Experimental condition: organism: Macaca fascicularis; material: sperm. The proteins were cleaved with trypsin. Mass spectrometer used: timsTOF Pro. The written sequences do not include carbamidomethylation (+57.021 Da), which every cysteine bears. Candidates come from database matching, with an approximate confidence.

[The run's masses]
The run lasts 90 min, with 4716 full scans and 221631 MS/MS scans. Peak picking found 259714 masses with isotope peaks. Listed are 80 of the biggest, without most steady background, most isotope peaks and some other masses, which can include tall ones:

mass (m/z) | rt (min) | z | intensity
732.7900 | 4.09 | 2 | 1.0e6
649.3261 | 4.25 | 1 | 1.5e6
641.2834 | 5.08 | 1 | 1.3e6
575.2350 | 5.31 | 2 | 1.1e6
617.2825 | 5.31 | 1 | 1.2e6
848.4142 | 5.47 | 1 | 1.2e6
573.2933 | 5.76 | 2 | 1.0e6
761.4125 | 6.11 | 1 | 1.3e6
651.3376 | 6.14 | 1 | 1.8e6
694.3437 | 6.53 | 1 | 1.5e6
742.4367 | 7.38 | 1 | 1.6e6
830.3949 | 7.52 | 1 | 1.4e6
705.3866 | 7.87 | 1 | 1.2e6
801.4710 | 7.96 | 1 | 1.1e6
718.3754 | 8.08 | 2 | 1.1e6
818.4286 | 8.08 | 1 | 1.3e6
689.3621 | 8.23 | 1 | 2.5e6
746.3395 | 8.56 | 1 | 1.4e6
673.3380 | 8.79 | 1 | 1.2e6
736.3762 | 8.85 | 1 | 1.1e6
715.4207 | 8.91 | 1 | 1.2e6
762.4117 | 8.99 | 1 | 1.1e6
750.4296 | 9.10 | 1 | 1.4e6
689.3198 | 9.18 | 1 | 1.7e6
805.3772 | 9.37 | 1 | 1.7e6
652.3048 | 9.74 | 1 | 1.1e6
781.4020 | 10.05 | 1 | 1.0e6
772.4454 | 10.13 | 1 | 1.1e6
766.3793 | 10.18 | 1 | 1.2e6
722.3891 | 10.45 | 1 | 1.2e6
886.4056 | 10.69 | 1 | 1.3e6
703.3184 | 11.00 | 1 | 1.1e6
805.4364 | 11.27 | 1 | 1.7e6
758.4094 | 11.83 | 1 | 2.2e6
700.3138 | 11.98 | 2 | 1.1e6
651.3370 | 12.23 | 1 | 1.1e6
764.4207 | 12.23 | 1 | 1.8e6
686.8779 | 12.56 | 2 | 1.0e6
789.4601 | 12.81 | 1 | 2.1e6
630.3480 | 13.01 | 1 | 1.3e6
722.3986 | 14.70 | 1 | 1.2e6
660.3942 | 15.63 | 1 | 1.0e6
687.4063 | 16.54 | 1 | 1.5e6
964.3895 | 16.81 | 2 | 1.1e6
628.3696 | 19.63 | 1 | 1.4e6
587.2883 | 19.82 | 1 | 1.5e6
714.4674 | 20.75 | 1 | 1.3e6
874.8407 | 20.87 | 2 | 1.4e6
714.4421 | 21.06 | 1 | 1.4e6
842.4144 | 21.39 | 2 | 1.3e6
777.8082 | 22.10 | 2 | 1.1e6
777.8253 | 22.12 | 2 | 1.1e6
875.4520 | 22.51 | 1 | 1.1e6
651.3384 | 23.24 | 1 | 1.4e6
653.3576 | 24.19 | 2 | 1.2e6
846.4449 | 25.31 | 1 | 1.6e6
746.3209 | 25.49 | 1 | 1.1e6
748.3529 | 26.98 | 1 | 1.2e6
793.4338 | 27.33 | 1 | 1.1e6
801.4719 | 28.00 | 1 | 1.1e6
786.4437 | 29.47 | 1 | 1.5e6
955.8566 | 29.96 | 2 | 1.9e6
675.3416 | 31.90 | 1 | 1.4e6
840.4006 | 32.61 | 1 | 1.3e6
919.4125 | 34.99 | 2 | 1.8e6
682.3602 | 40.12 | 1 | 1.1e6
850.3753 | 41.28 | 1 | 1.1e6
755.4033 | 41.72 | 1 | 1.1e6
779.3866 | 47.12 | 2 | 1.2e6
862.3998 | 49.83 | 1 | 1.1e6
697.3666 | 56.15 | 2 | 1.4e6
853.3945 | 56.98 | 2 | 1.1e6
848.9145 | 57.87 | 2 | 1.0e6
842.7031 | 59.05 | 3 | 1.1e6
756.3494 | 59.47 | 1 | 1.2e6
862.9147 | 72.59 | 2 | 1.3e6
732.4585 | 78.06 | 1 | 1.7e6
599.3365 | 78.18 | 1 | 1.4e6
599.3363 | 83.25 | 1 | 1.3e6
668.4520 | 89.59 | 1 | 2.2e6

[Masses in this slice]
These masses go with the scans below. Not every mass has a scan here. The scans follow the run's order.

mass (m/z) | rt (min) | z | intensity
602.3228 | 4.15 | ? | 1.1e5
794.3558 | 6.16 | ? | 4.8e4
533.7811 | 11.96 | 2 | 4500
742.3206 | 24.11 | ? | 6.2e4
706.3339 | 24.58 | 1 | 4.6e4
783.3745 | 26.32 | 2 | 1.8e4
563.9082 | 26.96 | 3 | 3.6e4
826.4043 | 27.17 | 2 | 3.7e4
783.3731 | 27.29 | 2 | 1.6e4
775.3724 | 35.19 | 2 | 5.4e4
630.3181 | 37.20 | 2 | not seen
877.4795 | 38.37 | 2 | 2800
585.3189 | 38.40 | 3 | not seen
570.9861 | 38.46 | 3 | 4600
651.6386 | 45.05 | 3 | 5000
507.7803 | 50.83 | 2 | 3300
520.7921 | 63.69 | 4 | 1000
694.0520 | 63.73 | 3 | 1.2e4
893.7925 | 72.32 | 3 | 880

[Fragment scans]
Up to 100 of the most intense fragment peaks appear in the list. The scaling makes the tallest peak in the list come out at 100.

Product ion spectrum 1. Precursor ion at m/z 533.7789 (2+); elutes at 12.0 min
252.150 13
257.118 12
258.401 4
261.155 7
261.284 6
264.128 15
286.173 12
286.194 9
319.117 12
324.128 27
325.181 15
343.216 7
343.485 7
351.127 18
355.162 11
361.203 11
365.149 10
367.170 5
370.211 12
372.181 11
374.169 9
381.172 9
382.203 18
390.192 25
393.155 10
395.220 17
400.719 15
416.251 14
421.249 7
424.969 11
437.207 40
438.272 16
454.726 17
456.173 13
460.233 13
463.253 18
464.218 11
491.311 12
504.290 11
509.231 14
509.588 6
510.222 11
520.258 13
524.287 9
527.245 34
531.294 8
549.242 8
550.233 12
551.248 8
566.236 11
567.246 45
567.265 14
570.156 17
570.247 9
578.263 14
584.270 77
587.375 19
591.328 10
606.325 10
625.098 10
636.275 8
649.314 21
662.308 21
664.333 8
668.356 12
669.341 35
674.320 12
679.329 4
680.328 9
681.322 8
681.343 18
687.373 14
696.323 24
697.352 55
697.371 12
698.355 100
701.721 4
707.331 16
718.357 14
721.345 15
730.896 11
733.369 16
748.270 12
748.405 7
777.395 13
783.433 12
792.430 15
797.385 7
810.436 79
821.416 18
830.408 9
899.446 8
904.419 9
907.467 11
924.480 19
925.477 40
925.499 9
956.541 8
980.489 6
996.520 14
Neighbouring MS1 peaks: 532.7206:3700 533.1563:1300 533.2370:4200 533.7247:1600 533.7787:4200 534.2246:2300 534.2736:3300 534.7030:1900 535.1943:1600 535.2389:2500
Assignments: b3 257.118, y2 261.155, int(GHE) 324.128, b4 370.211, y3-H2O 372.181, y3 390.192, int(ILGH) 421.249, int(LGHE) 437.207, y4-H2O 509.231, y4-NH3 510.222, y4 527.245, y5-NH3 567.246, y5 584.270, y6-NH3 680.328, y6 697.371, y7-H2O 792.430, y7 810.436, y8-NH3 907.467, y8 924.480
Peptide call: AANILGHENK
Confidence in the match: 0.99

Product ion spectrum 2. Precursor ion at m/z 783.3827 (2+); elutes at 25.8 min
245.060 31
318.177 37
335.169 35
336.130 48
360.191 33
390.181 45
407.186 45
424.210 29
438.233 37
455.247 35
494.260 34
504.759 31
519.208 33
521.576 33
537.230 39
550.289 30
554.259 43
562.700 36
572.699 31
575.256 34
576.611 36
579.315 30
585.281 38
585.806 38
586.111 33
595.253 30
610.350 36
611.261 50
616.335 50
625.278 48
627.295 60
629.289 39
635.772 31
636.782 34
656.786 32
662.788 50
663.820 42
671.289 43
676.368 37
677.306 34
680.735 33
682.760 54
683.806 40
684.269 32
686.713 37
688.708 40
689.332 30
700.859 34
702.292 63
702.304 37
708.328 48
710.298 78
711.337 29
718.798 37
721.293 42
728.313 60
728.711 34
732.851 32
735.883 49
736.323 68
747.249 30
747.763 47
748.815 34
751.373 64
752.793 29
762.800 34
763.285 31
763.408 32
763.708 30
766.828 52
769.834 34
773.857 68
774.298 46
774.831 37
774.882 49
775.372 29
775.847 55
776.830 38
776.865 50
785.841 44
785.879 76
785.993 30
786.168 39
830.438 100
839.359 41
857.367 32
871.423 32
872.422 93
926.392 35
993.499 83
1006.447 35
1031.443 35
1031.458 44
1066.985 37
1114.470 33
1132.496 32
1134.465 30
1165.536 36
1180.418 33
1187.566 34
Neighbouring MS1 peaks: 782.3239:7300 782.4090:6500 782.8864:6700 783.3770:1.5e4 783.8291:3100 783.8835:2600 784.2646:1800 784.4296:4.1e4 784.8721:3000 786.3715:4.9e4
Assignments: y5 579.315, y6 676.368, y13-CH4SO++ 700.859, a6 708.328, y13++ 732.851, b6 736.323, parent-NH3++ 774.882, y8 830.438, y9 993.499, b11 1187.566
Peptide call: TPVQM[+15.9949]YPGPTVMTK
Confidence in the match: 0.90

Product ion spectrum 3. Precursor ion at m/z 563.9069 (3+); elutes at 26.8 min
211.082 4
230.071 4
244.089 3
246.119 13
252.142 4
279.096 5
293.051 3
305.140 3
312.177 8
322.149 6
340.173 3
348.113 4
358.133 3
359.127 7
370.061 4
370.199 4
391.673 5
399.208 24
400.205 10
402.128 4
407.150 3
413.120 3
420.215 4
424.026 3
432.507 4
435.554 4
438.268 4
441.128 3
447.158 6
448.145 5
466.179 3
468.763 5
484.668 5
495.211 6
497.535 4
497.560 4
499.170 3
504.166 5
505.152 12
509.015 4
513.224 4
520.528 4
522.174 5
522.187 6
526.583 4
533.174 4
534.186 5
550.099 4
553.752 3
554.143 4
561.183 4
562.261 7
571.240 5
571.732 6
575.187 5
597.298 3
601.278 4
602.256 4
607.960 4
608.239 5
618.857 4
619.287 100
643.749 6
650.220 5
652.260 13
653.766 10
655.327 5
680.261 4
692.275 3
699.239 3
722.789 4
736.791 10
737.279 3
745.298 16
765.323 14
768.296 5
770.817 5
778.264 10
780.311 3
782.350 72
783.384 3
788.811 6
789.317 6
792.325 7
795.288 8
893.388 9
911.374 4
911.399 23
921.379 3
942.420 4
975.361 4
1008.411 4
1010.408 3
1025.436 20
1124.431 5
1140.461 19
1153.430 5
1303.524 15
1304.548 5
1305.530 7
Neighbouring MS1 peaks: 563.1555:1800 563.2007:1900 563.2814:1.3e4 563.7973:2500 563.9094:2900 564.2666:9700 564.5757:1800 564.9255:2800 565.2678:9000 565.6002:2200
Assignments: int(NE) 244.089, int(YD) 279.096, y2 312.177, y6++ 391.673, y3 399.208, int(NEY) 407.150, y8++ 513.224, y4 562.261, y5-H2O 601.278, y5-NH3 602.256, y5 619.287, y10-NH3++ 643.749, y10++ 652.260, y11-NH3++ 736.791, y11++ 745.298, y6-NH3 765.323, y12-NH3++ 780.311, y6 782.350, y12++ 788.811, y12++ 13C 789.317, y7-H2O 893.388, y7 911.399, y8-NH3 1008.411, y8 1025.436, y9 1140.461, y10 1303.524
Peptide call: ISWYDNEYGYSHR
Confidence in the match: 0.99

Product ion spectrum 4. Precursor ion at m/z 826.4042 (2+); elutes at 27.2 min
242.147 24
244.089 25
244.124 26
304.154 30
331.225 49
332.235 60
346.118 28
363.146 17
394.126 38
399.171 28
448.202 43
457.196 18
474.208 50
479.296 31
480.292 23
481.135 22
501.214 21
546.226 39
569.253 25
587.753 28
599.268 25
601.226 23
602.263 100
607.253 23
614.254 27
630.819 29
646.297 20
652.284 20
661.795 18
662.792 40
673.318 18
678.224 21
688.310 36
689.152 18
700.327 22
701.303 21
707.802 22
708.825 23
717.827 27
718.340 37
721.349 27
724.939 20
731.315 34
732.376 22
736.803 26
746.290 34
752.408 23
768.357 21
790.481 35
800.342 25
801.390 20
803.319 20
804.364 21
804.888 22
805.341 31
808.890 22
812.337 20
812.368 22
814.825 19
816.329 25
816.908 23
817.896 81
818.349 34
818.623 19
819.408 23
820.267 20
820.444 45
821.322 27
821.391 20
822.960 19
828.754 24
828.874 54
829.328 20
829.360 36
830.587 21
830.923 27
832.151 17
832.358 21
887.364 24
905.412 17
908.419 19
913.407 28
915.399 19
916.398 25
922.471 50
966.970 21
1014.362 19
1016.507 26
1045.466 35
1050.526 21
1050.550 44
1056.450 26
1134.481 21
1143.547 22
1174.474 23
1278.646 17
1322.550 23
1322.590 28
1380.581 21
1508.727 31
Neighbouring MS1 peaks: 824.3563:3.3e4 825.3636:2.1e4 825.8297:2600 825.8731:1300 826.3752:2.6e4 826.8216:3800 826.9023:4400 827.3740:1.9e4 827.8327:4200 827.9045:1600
Assignments: b2 244.124, y3 331.225, b4-NH3 457.196, b4 474.208, b10++ 587.753, b5 602.263, b11-H2O++ 652.284, b12-H2O++ 708.825, b12++ 717.827, b6 731.315, a7 804.364, parent-NH3++ 817.896, y7 820.444, b7 832.358, b8-H2O 913.407, b9 1045.466, y9 1050.550
Peptide call: KDTEQETVNEFLAK
Confidence in the match: 0.90

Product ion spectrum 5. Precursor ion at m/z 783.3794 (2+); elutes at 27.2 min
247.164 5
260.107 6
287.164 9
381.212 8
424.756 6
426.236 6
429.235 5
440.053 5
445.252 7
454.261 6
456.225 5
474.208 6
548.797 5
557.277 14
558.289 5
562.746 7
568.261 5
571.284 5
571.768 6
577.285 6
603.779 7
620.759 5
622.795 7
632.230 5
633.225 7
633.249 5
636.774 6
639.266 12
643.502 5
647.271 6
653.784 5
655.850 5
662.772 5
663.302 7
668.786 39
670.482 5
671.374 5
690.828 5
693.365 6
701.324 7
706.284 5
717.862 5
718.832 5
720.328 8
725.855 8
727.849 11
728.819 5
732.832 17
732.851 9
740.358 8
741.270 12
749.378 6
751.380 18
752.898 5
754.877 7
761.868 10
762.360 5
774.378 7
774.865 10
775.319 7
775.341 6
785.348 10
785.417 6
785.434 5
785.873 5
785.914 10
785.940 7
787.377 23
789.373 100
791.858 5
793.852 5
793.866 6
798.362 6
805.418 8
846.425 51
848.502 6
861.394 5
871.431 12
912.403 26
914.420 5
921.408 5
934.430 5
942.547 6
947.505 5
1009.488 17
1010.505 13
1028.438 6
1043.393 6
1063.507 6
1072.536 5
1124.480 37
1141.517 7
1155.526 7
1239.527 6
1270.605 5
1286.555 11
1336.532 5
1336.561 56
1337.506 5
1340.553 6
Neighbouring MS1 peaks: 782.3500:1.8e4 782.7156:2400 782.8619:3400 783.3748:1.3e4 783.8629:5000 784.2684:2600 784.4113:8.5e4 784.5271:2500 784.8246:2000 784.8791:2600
Assignments: b4 426.236, b5 557.277, y5-H2O 577.285, b6 720.328, y13++ 732.851, y7 749.378, parent-CH4SO++ 751.380, parent-H2O++ 774.378, parent-NH3++ 774.865, y8 846.425, y9 1009.488
Peptide call: TPVQMYPGPTVM[+15.9949]TK
Confidence in the match: 0.90

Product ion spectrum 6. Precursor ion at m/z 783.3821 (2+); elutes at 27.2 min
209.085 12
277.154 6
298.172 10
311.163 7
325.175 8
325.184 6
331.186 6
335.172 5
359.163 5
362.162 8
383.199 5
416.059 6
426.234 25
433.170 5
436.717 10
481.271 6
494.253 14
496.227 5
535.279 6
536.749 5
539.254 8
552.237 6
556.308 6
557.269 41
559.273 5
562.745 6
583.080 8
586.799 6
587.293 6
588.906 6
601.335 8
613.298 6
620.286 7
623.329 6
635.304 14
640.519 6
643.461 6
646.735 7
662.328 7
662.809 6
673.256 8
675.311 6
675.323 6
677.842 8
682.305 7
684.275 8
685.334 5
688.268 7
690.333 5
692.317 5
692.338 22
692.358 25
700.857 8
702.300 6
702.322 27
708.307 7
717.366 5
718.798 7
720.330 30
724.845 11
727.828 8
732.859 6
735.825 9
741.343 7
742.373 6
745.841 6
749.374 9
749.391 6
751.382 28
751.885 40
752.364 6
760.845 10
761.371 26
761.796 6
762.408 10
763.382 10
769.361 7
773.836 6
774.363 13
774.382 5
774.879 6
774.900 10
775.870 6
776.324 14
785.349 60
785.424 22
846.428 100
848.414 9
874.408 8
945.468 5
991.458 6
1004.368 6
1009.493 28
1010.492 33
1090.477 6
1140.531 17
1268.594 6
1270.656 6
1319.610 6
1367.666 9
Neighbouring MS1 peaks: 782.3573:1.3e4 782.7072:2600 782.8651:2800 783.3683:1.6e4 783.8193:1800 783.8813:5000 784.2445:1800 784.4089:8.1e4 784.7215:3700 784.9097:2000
Same precursor as scan 5 and at about the same time. The peaks in common include scan 5's b4, b5, b6, y7, y8, y9 and y13++.
Assignments: b3 298.172, int(PVQ) 325.184, b4 426.234, y4 494.253, b5-H2O 539.254, b5 557.269, y12-H2O++ 675.323, a6 692.338, y6 692.358, y13-CH4SO++ 700.857, b6-H2O 702.322, b6 720.330, y13++ 732.859, y7 749.391, parent-CH4SO++ 751.382, parent-CH4SO++ 13C 751.885, parent-H2O++ 774.382, parent-NH3++ 774.879, y8 846.428, b8 874.408, y9 1009.493, y9 13C 1010.492, y10 1140.531, y11 1268.594, y12 1367.666
Peptide call: TPVQMYPGPTVM[+15.9949]TK
Confidence in the match: 0.99

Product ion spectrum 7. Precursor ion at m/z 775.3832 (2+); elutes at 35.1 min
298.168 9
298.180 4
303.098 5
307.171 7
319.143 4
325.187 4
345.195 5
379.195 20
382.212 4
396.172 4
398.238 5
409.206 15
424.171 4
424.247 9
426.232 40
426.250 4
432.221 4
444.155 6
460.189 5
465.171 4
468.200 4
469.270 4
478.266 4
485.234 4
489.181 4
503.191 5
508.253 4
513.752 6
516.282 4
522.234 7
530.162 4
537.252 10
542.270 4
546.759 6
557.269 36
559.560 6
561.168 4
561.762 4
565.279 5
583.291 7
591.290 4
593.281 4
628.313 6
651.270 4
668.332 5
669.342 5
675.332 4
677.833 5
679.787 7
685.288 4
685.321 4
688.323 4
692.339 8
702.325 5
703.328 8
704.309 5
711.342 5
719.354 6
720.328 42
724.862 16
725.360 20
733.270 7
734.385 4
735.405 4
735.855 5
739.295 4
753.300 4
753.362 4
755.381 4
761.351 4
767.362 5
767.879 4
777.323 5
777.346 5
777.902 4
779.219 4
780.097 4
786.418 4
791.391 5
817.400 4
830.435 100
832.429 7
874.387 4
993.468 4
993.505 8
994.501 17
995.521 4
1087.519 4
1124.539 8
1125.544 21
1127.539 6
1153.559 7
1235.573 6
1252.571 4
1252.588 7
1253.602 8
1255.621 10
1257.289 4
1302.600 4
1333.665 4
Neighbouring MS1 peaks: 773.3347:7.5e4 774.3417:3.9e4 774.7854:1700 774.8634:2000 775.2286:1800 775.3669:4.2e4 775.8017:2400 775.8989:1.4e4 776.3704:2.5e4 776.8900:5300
Relative to scan 5, the neutral mass is about 15.99 Da lighter. Recurring here: that scan's b4, b5 and b6. Shifted by that mass, divided by the ion's charge: that scan's y8 to 830.435, y9 to 993.505, y13++ to 724.862.
Assignments: b3 298.180, int(PVQ) 325.187, y3 379.195, a4 398.238, b4-NH3 409.206, b4 426.232, y4 478.266, int(VQMY) 522.234, b5 557.269, a6 692.339, b6-H2O 702.325, b6 720.328, y13++ 724.862, y13++ 13C 725.360, b7 817.400, y8 830.435, y9 993.505, y10 1124.539, b11-H2O 1153.559, y11-NH3 1235.573, y11 1252.588, b12 1302.600, y12-H2O 1333.665
Peptide call: TPVQMYPGPTVMTK
Confidence in the match: 0.99

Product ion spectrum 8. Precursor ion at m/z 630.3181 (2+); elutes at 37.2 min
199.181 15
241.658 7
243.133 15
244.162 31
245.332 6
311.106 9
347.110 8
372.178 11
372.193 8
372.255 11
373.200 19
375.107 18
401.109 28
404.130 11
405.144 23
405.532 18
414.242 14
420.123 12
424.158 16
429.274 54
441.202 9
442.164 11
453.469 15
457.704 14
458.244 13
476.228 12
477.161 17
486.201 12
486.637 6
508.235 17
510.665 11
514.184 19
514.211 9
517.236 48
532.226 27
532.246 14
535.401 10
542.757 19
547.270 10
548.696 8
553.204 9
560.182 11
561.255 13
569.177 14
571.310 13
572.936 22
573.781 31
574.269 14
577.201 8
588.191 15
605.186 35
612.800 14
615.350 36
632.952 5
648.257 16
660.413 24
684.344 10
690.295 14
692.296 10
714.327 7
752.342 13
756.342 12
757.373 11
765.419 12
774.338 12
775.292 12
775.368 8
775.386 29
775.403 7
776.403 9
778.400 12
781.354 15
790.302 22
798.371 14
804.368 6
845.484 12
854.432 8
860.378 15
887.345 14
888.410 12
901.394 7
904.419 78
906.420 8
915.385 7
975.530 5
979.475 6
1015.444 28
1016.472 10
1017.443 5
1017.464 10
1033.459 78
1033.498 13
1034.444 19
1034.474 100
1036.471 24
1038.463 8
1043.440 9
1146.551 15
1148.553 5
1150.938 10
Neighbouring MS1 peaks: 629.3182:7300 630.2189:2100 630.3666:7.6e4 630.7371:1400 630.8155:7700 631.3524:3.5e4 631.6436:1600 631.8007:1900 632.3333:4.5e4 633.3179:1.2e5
Assignments: a2 199.181, y2 244.162, y3 372.255, int(CWG) 404.130, y4 429.274, y8-H2O++ 508.235, y8++ 517.236, int(CWGK) 532.226, y9++ 573.781, y5 615.350, y6 775.386, y7 904.419, y8-H2O 1015.444, b8 1016.472, y8 1033.459, y9 1146.551
Peptide call: LLEECWGKPK
Confidence in the match: 0.99

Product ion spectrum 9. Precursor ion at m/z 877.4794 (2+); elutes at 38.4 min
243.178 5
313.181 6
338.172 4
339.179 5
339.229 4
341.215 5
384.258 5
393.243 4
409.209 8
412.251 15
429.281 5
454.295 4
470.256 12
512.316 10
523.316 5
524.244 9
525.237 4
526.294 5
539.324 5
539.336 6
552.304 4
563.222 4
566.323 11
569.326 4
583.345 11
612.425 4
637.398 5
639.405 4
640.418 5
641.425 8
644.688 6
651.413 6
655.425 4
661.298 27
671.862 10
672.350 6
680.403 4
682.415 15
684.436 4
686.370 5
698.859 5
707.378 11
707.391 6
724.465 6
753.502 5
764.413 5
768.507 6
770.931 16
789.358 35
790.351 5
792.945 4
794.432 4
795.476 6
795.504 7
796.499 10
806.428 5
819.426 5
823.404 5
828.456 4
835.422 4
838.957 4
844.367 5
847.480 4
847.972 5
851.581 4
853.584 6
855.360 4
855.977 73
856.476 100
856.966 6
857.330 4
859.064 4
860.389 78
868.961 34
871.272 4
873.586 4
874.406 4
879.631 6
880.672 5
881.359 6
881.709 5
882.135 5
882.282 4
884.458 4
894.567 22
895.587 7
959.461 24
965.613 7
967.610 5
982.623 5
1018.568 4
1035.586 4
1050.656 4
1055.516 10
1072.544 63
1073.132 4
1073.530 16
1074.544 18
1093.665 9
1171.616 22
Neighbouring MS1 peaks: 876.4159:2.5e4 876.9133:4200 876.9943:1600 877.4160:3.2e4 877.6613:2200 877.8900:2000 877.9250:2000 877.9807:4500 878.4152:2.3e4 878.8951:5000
Assignments: b4 341.215, a5 384.258, y3 409.209, b5 412.251, y4 524.244, b6-NH3 566.323, b6 583.345, y5 661.298, y11++ 671.862, b7 682.415, y12-NH3++ 698.859, y12++ 707.378, y6 789.358, b8 795.504, y15-NH3++ 819.426, y7 860.389, parent-NH3++ 868.961, b9 894.567, y8 959.461, b10 965.613, y9-NH3 1055.516, y9 1072.544, b11 1093.665, y10 1171.616
Peptide call: VAGIAK[+43.0058]VLVAQHDAYR
Confidence in the match: 0.90

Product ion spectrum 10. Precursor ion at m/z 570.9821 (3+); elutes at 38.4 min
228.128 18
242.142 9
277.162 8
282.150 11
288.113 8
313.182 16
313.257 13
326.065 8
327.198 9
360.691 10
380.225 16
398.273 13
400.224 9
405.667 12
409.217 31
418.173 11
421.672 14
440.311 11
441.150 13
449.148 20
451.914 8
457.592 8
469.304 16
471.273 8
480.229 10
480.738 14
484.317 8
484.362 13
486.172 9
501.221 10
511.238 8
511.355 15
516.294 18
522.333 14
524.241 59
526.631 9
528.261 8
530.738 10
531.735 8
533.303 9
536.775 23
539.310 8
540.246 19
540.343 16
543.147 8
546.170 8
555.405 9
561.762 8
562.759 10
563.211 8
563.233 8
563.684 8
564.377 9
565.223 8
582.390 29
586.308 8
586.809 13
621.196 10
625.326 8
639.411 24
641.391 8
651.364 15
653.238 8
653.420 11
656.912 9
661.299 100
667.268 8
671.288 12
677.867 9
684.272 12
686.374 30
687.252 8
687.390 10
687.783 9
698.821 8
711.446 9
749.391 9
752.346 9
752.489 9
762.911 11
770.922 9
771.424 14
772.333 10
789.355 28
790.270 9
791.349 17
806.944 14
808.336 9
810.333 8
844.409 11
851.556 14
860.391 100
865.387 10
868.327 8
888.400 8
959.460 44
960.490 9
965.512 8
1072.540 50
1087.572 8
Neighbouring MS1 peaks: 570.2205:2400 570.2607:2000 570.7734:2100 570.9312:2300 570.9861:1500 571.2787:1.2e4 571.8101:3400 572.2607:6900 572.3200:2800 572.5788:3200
Compared with scan 9, the neutral mass is about 43.02 Da lighter. Recurring here: that scan's y3, y4, y5, y6, y7, y8 and y9. Moved by the same mass: that scan's b8 to 752.489, b9 to 851.556.
Assignments: int(AGIA) 313.182, y3 409.217, y8++ 480.229, b6-H2O 522.333, y4 524.241, y9-NH3++ 528.261, y9++ 536.775, b6 540.343, y10++ 586.308, b7 639.411, y5 661.299, b14++ 687.390, b8 752.489, y14++ 770.922, y14++ 13C 771.424, y6-NH3 772.333, y6 789.355, b9 851.556, y7 860.391, y8 959.460, y9 1072.540
Peptide call: VAGIAKVLVAQHDAYR
Confidence in the match: 0.90

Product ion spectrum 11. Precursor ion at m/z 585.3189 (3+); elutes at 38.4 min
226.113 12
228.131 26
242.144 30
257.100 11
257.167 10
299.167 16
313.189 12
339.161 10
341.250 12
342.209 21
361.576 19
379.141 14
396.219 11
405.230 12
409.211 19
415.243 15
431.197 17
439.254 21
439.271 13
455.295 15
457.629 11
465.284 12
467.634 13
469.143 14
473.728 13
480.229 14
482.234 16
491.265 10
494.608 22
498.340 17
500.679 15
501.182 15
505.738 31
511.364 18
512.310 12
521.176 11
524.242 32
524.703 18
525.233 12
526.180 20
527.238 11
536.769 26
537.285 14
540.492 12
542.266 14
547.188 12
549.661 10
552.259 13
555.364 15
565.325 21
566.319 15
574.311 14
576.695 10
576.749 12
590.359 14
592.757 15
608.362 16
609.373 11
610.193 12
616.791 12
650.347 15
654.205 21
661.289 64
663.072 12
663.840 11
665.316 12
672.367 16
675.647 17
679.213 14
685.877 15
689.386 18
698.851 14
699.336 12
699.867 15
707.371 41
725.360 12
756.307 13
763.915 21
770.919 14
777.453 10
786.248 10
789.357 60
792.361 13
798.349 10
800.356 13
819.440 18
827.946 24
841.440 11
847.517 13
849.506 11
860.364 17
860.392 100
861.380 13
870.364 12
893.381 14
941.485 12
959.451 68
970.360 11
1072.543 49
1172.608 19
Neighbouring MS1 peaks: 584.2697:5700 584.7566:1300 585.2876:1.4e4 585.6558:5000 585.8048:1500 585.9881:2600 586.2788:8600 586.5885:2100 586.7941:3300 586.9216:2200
The same neutral mass as scan 9, in a different charge state and at about the same time. Shared peaks include that scan's y3, y4, y5, y6, y7, y8, y9 and y12++.
Assignments: b3 228.131, int(VAQ) 299.167, int(AK[+43.0058]V) 342.209, y3 409.211, b9-NH3++ 439.271, int(IAK[+43.0058]V) 455.295, y8++ 480.229, y4 524.242, y9++ 536.769, b6-NH3 566.319, y5 661.289, y12-NH3++ 698.851, y12++ 707.371, y13++ 763.915, y6 789.357, y15-NH3++ 819.440, y15++ 827.946, y7 860.392, y8 959.451, y9 1072.543
Peptide call: VAGIAK[+43.0058]VLVAQHDAYR
Confidence in the match: 0.90

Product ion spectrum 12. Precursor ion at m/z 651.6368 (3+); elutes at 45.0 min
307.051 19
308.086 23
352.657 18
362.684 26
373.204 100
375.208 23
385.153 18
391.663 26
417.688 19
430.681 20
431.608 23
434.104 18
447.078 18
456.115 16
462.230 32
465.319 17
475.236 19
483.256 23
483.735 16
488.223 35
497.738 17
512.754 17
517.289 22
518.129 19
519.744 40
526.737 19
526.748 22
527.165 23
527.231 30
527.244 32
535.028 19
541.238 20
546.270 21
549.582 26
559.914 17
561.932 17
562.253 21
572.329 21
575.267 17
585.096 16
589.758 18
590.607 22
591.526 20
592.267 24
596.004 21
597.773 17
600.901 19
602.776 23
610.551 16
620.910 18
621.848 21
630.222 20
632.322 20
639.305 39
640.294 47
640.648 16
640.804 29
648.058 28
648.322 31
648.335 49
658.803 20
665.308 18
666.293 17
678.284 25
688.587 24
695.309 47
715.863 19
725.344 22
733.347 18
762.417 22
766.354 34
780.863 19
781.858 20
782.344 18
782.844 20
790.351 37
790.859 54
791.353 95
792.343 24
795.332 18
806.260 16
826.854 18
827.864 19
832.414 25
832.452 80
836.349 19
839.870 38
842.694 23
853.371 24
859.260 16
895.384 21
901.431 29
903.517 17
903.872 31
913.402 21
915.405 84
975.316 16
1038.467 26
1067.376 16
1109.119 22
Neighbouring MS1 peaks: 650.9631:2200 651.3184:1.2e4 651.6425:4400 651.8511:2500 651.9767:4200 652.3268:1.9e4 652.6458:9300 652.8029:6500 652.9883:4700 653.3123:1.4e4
Assignments: no ion series assigned
Peptide call: unassigned

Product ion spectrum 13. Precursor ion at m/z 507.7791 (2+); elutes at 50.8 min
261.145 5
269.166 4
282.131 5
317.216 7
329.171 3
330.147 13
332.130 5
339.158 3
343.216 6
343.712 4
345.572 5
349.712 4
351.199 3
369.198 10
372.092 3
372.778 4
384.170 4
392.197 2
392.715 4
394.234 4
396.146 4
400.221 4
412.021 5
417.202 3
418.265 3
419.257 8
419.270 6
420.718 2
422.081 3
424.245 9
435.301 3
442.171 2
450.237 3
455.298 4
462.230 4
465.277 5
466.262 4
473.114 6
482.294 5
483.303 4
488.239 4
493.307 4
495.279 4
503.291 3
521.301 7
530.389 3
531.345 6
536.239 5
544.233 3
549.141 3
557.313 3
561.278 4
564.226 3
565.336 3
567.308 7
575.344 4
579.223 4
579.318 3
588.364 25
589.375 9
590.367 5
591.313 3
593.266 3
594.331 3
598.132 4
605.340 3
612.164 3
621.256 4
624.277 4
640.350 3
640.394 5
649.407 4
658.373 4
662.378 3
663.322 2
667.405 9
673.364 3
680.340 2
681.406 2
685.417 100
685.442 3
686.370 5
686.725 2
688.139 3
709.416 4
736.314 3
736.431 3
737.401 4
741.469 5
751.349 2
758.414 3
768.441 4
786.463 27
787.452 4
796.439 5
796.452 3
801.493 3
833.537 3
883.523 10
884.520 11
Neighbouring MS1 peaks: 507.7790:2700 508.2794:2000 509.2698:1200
Assignments: y3 317.216, b3 330.147, y7++ 343.216, y4 418.265, int(PTPGL) 466.262, int(PGLTL) 482.294, y5 531.345, int(PTPGLT) 567.308, y6 588.364, y7-H2O 667.405, b7-H2O 680.340, y7 685.417, y8 786.463, y9 883.523, y9 13C 884.520
Peptide call: MPTPGLTLGK
Confidence in the match: 0.99

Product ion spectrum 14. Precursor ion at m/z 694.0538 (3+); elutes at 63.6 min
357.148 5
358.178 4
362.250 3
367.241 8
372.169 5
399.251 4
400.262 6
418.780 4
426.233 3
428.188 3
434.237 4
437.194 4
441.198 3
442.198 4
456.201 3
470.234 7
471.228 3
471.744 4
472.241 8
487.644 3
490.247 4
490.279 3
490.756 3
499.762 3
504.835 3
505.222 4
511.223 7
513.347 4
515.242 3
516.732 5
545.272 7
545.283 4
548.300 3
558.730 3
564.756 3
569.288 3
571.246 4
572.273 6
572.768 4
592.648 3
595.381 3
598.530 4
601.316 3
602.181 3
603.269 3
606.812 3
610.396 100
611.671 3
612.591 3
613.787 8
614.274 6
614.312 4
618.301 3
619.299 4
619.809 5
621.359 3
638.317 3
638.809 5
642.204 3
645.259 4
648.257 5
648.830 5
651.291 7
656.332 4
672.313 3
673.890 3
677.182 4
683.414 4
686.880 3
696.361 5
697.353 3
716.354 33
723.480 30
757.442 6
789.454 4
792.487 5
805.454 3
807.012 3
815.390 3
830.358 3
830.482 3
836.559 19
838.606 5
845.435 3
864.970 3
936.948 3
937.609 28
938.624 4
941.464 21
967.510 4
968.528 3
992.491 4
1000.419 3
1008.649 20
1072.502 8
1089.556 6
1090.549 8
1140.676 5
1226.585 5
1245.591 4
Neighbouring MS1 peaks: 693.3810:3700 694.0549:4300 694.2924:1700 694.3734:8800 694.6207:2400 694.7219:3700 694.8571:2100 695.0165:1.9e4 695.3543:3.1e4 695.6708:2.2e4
Assignments: int(PLR) 367.241, y3 400.262, y7++ 418.780, int(PFPQ) 470.234, b4 472.241, y4 513.347, b5 569.288, b10++ 572.273, y5 610.396, b11-H2O++ 613.787, int(PFPQMA) 672.313, y12-H2O++ 673.890, b6 716.354, y6 723.480, y7 836.559, y8 937.609, b8 941.464, y9 1008.649, b9 1072.502, b11-H2O 1226.585
Peptide call: KDIDPFPQMATLLPLRPK
Confidence in the match: 0.99

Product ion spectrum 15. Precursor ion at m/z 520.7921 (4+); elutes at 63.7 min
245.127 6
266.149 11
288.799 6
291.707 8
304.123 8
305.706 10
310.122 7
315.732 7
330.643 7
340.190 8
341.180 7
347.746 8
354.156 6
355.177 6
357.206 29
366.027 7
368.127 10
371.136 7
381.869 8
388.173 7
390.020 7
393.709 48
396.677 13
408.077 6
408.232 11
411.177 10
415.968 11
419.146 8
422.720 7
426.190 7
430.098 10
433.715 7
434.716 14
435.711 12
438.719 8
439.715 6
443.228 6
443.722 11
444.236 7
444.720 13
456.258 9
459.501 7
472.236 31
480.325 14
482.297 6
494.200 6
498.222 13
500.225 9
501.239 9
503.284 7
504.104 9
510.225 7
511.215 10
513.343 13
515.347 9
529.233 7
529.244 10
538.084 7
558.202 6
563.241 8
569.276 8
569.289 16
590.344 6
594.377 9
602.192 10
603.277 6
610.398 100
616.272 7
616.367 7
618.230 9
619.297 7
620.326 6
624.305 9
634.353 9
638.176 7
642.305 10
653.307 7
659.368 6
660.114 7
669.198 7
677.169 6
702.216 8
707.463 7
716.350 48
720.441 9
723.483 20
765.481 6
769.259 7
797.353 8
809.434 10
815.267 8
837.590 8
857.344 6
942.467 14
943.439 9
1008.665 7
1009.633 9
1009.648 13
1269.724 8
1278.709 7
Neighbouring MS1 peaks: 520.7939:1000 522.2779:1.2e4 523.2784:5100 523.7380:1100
The same neutral mass as scan 14, in a different charge state and at about the same time. The peaks in common include that scan's b4, b5, b6, y4, y5, y6 and y9.
Assignments: y5++ 305.706, b3-NH3 340.190, b3 357.206, b4 472.236, int(LPLR) 480.325, y4 513.343, b5 569.289, y5 610.398, b6 716.350, y6 723.483, y9 1008.665
Peptide call: KDIDPFPQMATLLPLRPK
Confidence in the match: 0.90

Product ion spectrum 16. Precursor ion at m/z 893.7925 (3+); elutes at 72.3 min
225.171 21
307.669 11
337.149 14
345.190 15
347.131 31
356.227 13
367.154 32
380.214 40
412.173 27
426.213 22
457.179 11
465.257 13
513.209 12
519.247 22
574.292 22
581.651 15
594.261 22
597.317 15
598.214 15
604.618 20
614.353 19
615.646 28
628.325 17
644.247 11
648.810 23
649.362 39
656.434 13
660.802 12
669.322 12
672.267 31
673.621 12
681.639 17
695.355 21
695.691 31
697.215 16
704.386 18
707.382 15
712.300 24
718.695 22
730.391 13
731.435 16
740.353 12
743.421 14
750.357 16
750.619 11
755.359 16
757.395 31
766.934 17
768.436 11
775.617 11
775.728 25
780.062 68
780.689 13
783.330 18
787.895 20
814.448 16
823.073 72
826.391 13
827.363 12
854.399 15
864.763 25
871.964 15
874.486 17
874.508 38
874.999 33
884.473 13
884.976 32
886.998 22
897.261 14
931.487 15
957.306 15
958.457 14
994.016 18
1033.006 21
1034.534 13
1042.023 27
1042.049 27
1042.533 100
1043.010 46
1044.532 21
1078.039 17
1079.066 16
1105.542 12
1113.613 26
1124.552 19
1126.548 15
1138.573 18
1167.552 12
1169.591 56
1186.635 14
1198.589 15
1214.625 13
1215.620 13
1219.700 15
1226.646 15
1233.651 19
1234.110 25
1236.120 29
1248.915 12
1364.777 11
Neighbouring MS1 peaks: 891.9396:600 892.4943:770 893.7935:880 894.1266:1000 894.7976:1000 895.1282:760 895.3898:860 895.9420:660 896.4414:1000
Assignments: y4-NH3 465.257, b6 597.317, y6 730.391, y14++ 757.395, y22+++ 780.062, y23+++ 823.073, b8 854.399, y19++ 1042.023, y22++ 1169.591, y11 1214.625, y11 13C 1215.620, y23++ 1234.110
Peptide call: VIEPSAPCQALVSIGDLQATFHGIR
Confidence in the match: 0.90

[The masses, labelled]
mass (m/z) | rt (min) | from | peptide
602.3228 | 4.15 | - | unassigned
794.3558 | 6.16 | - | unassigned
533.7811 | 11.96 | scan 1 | AANILGHENK
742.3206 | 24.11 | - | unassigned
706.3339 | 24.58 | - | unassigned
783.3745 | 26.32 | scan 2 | TPVQM[+15.9949]YPGPTVMTK
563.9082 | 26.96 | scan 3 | ISWYDNEYGYSHR
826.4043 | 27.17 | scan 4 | KDTEQETVNEFLAK
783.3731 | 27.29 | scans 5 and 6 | TPVQMYPGPTVM[+15.9949]TK
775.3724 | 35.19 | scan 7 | TPVQMYPGPTVMTK
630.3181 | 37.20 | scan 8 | LLEECWGKPK
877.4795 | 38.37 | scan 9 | VAGIAK[+43.0058]VLVAQHDAYR
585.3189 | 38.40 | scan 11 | VAGIAK[+43.0058]VLVAQHDAYR
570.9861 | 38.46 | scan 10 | VAGIAKVLVAQHDAYR
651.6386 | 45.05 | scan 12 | unassigned
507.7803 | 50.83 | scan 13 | MPTPGLTLGK
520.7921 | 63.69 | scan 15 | KDIDPFPQMATLLPLRPK
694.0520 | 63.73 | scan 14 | KDIDPFPQMATLLPLRPK
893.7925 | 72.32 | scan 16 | VIEPSAPCQALVSIGDLQATFHGIR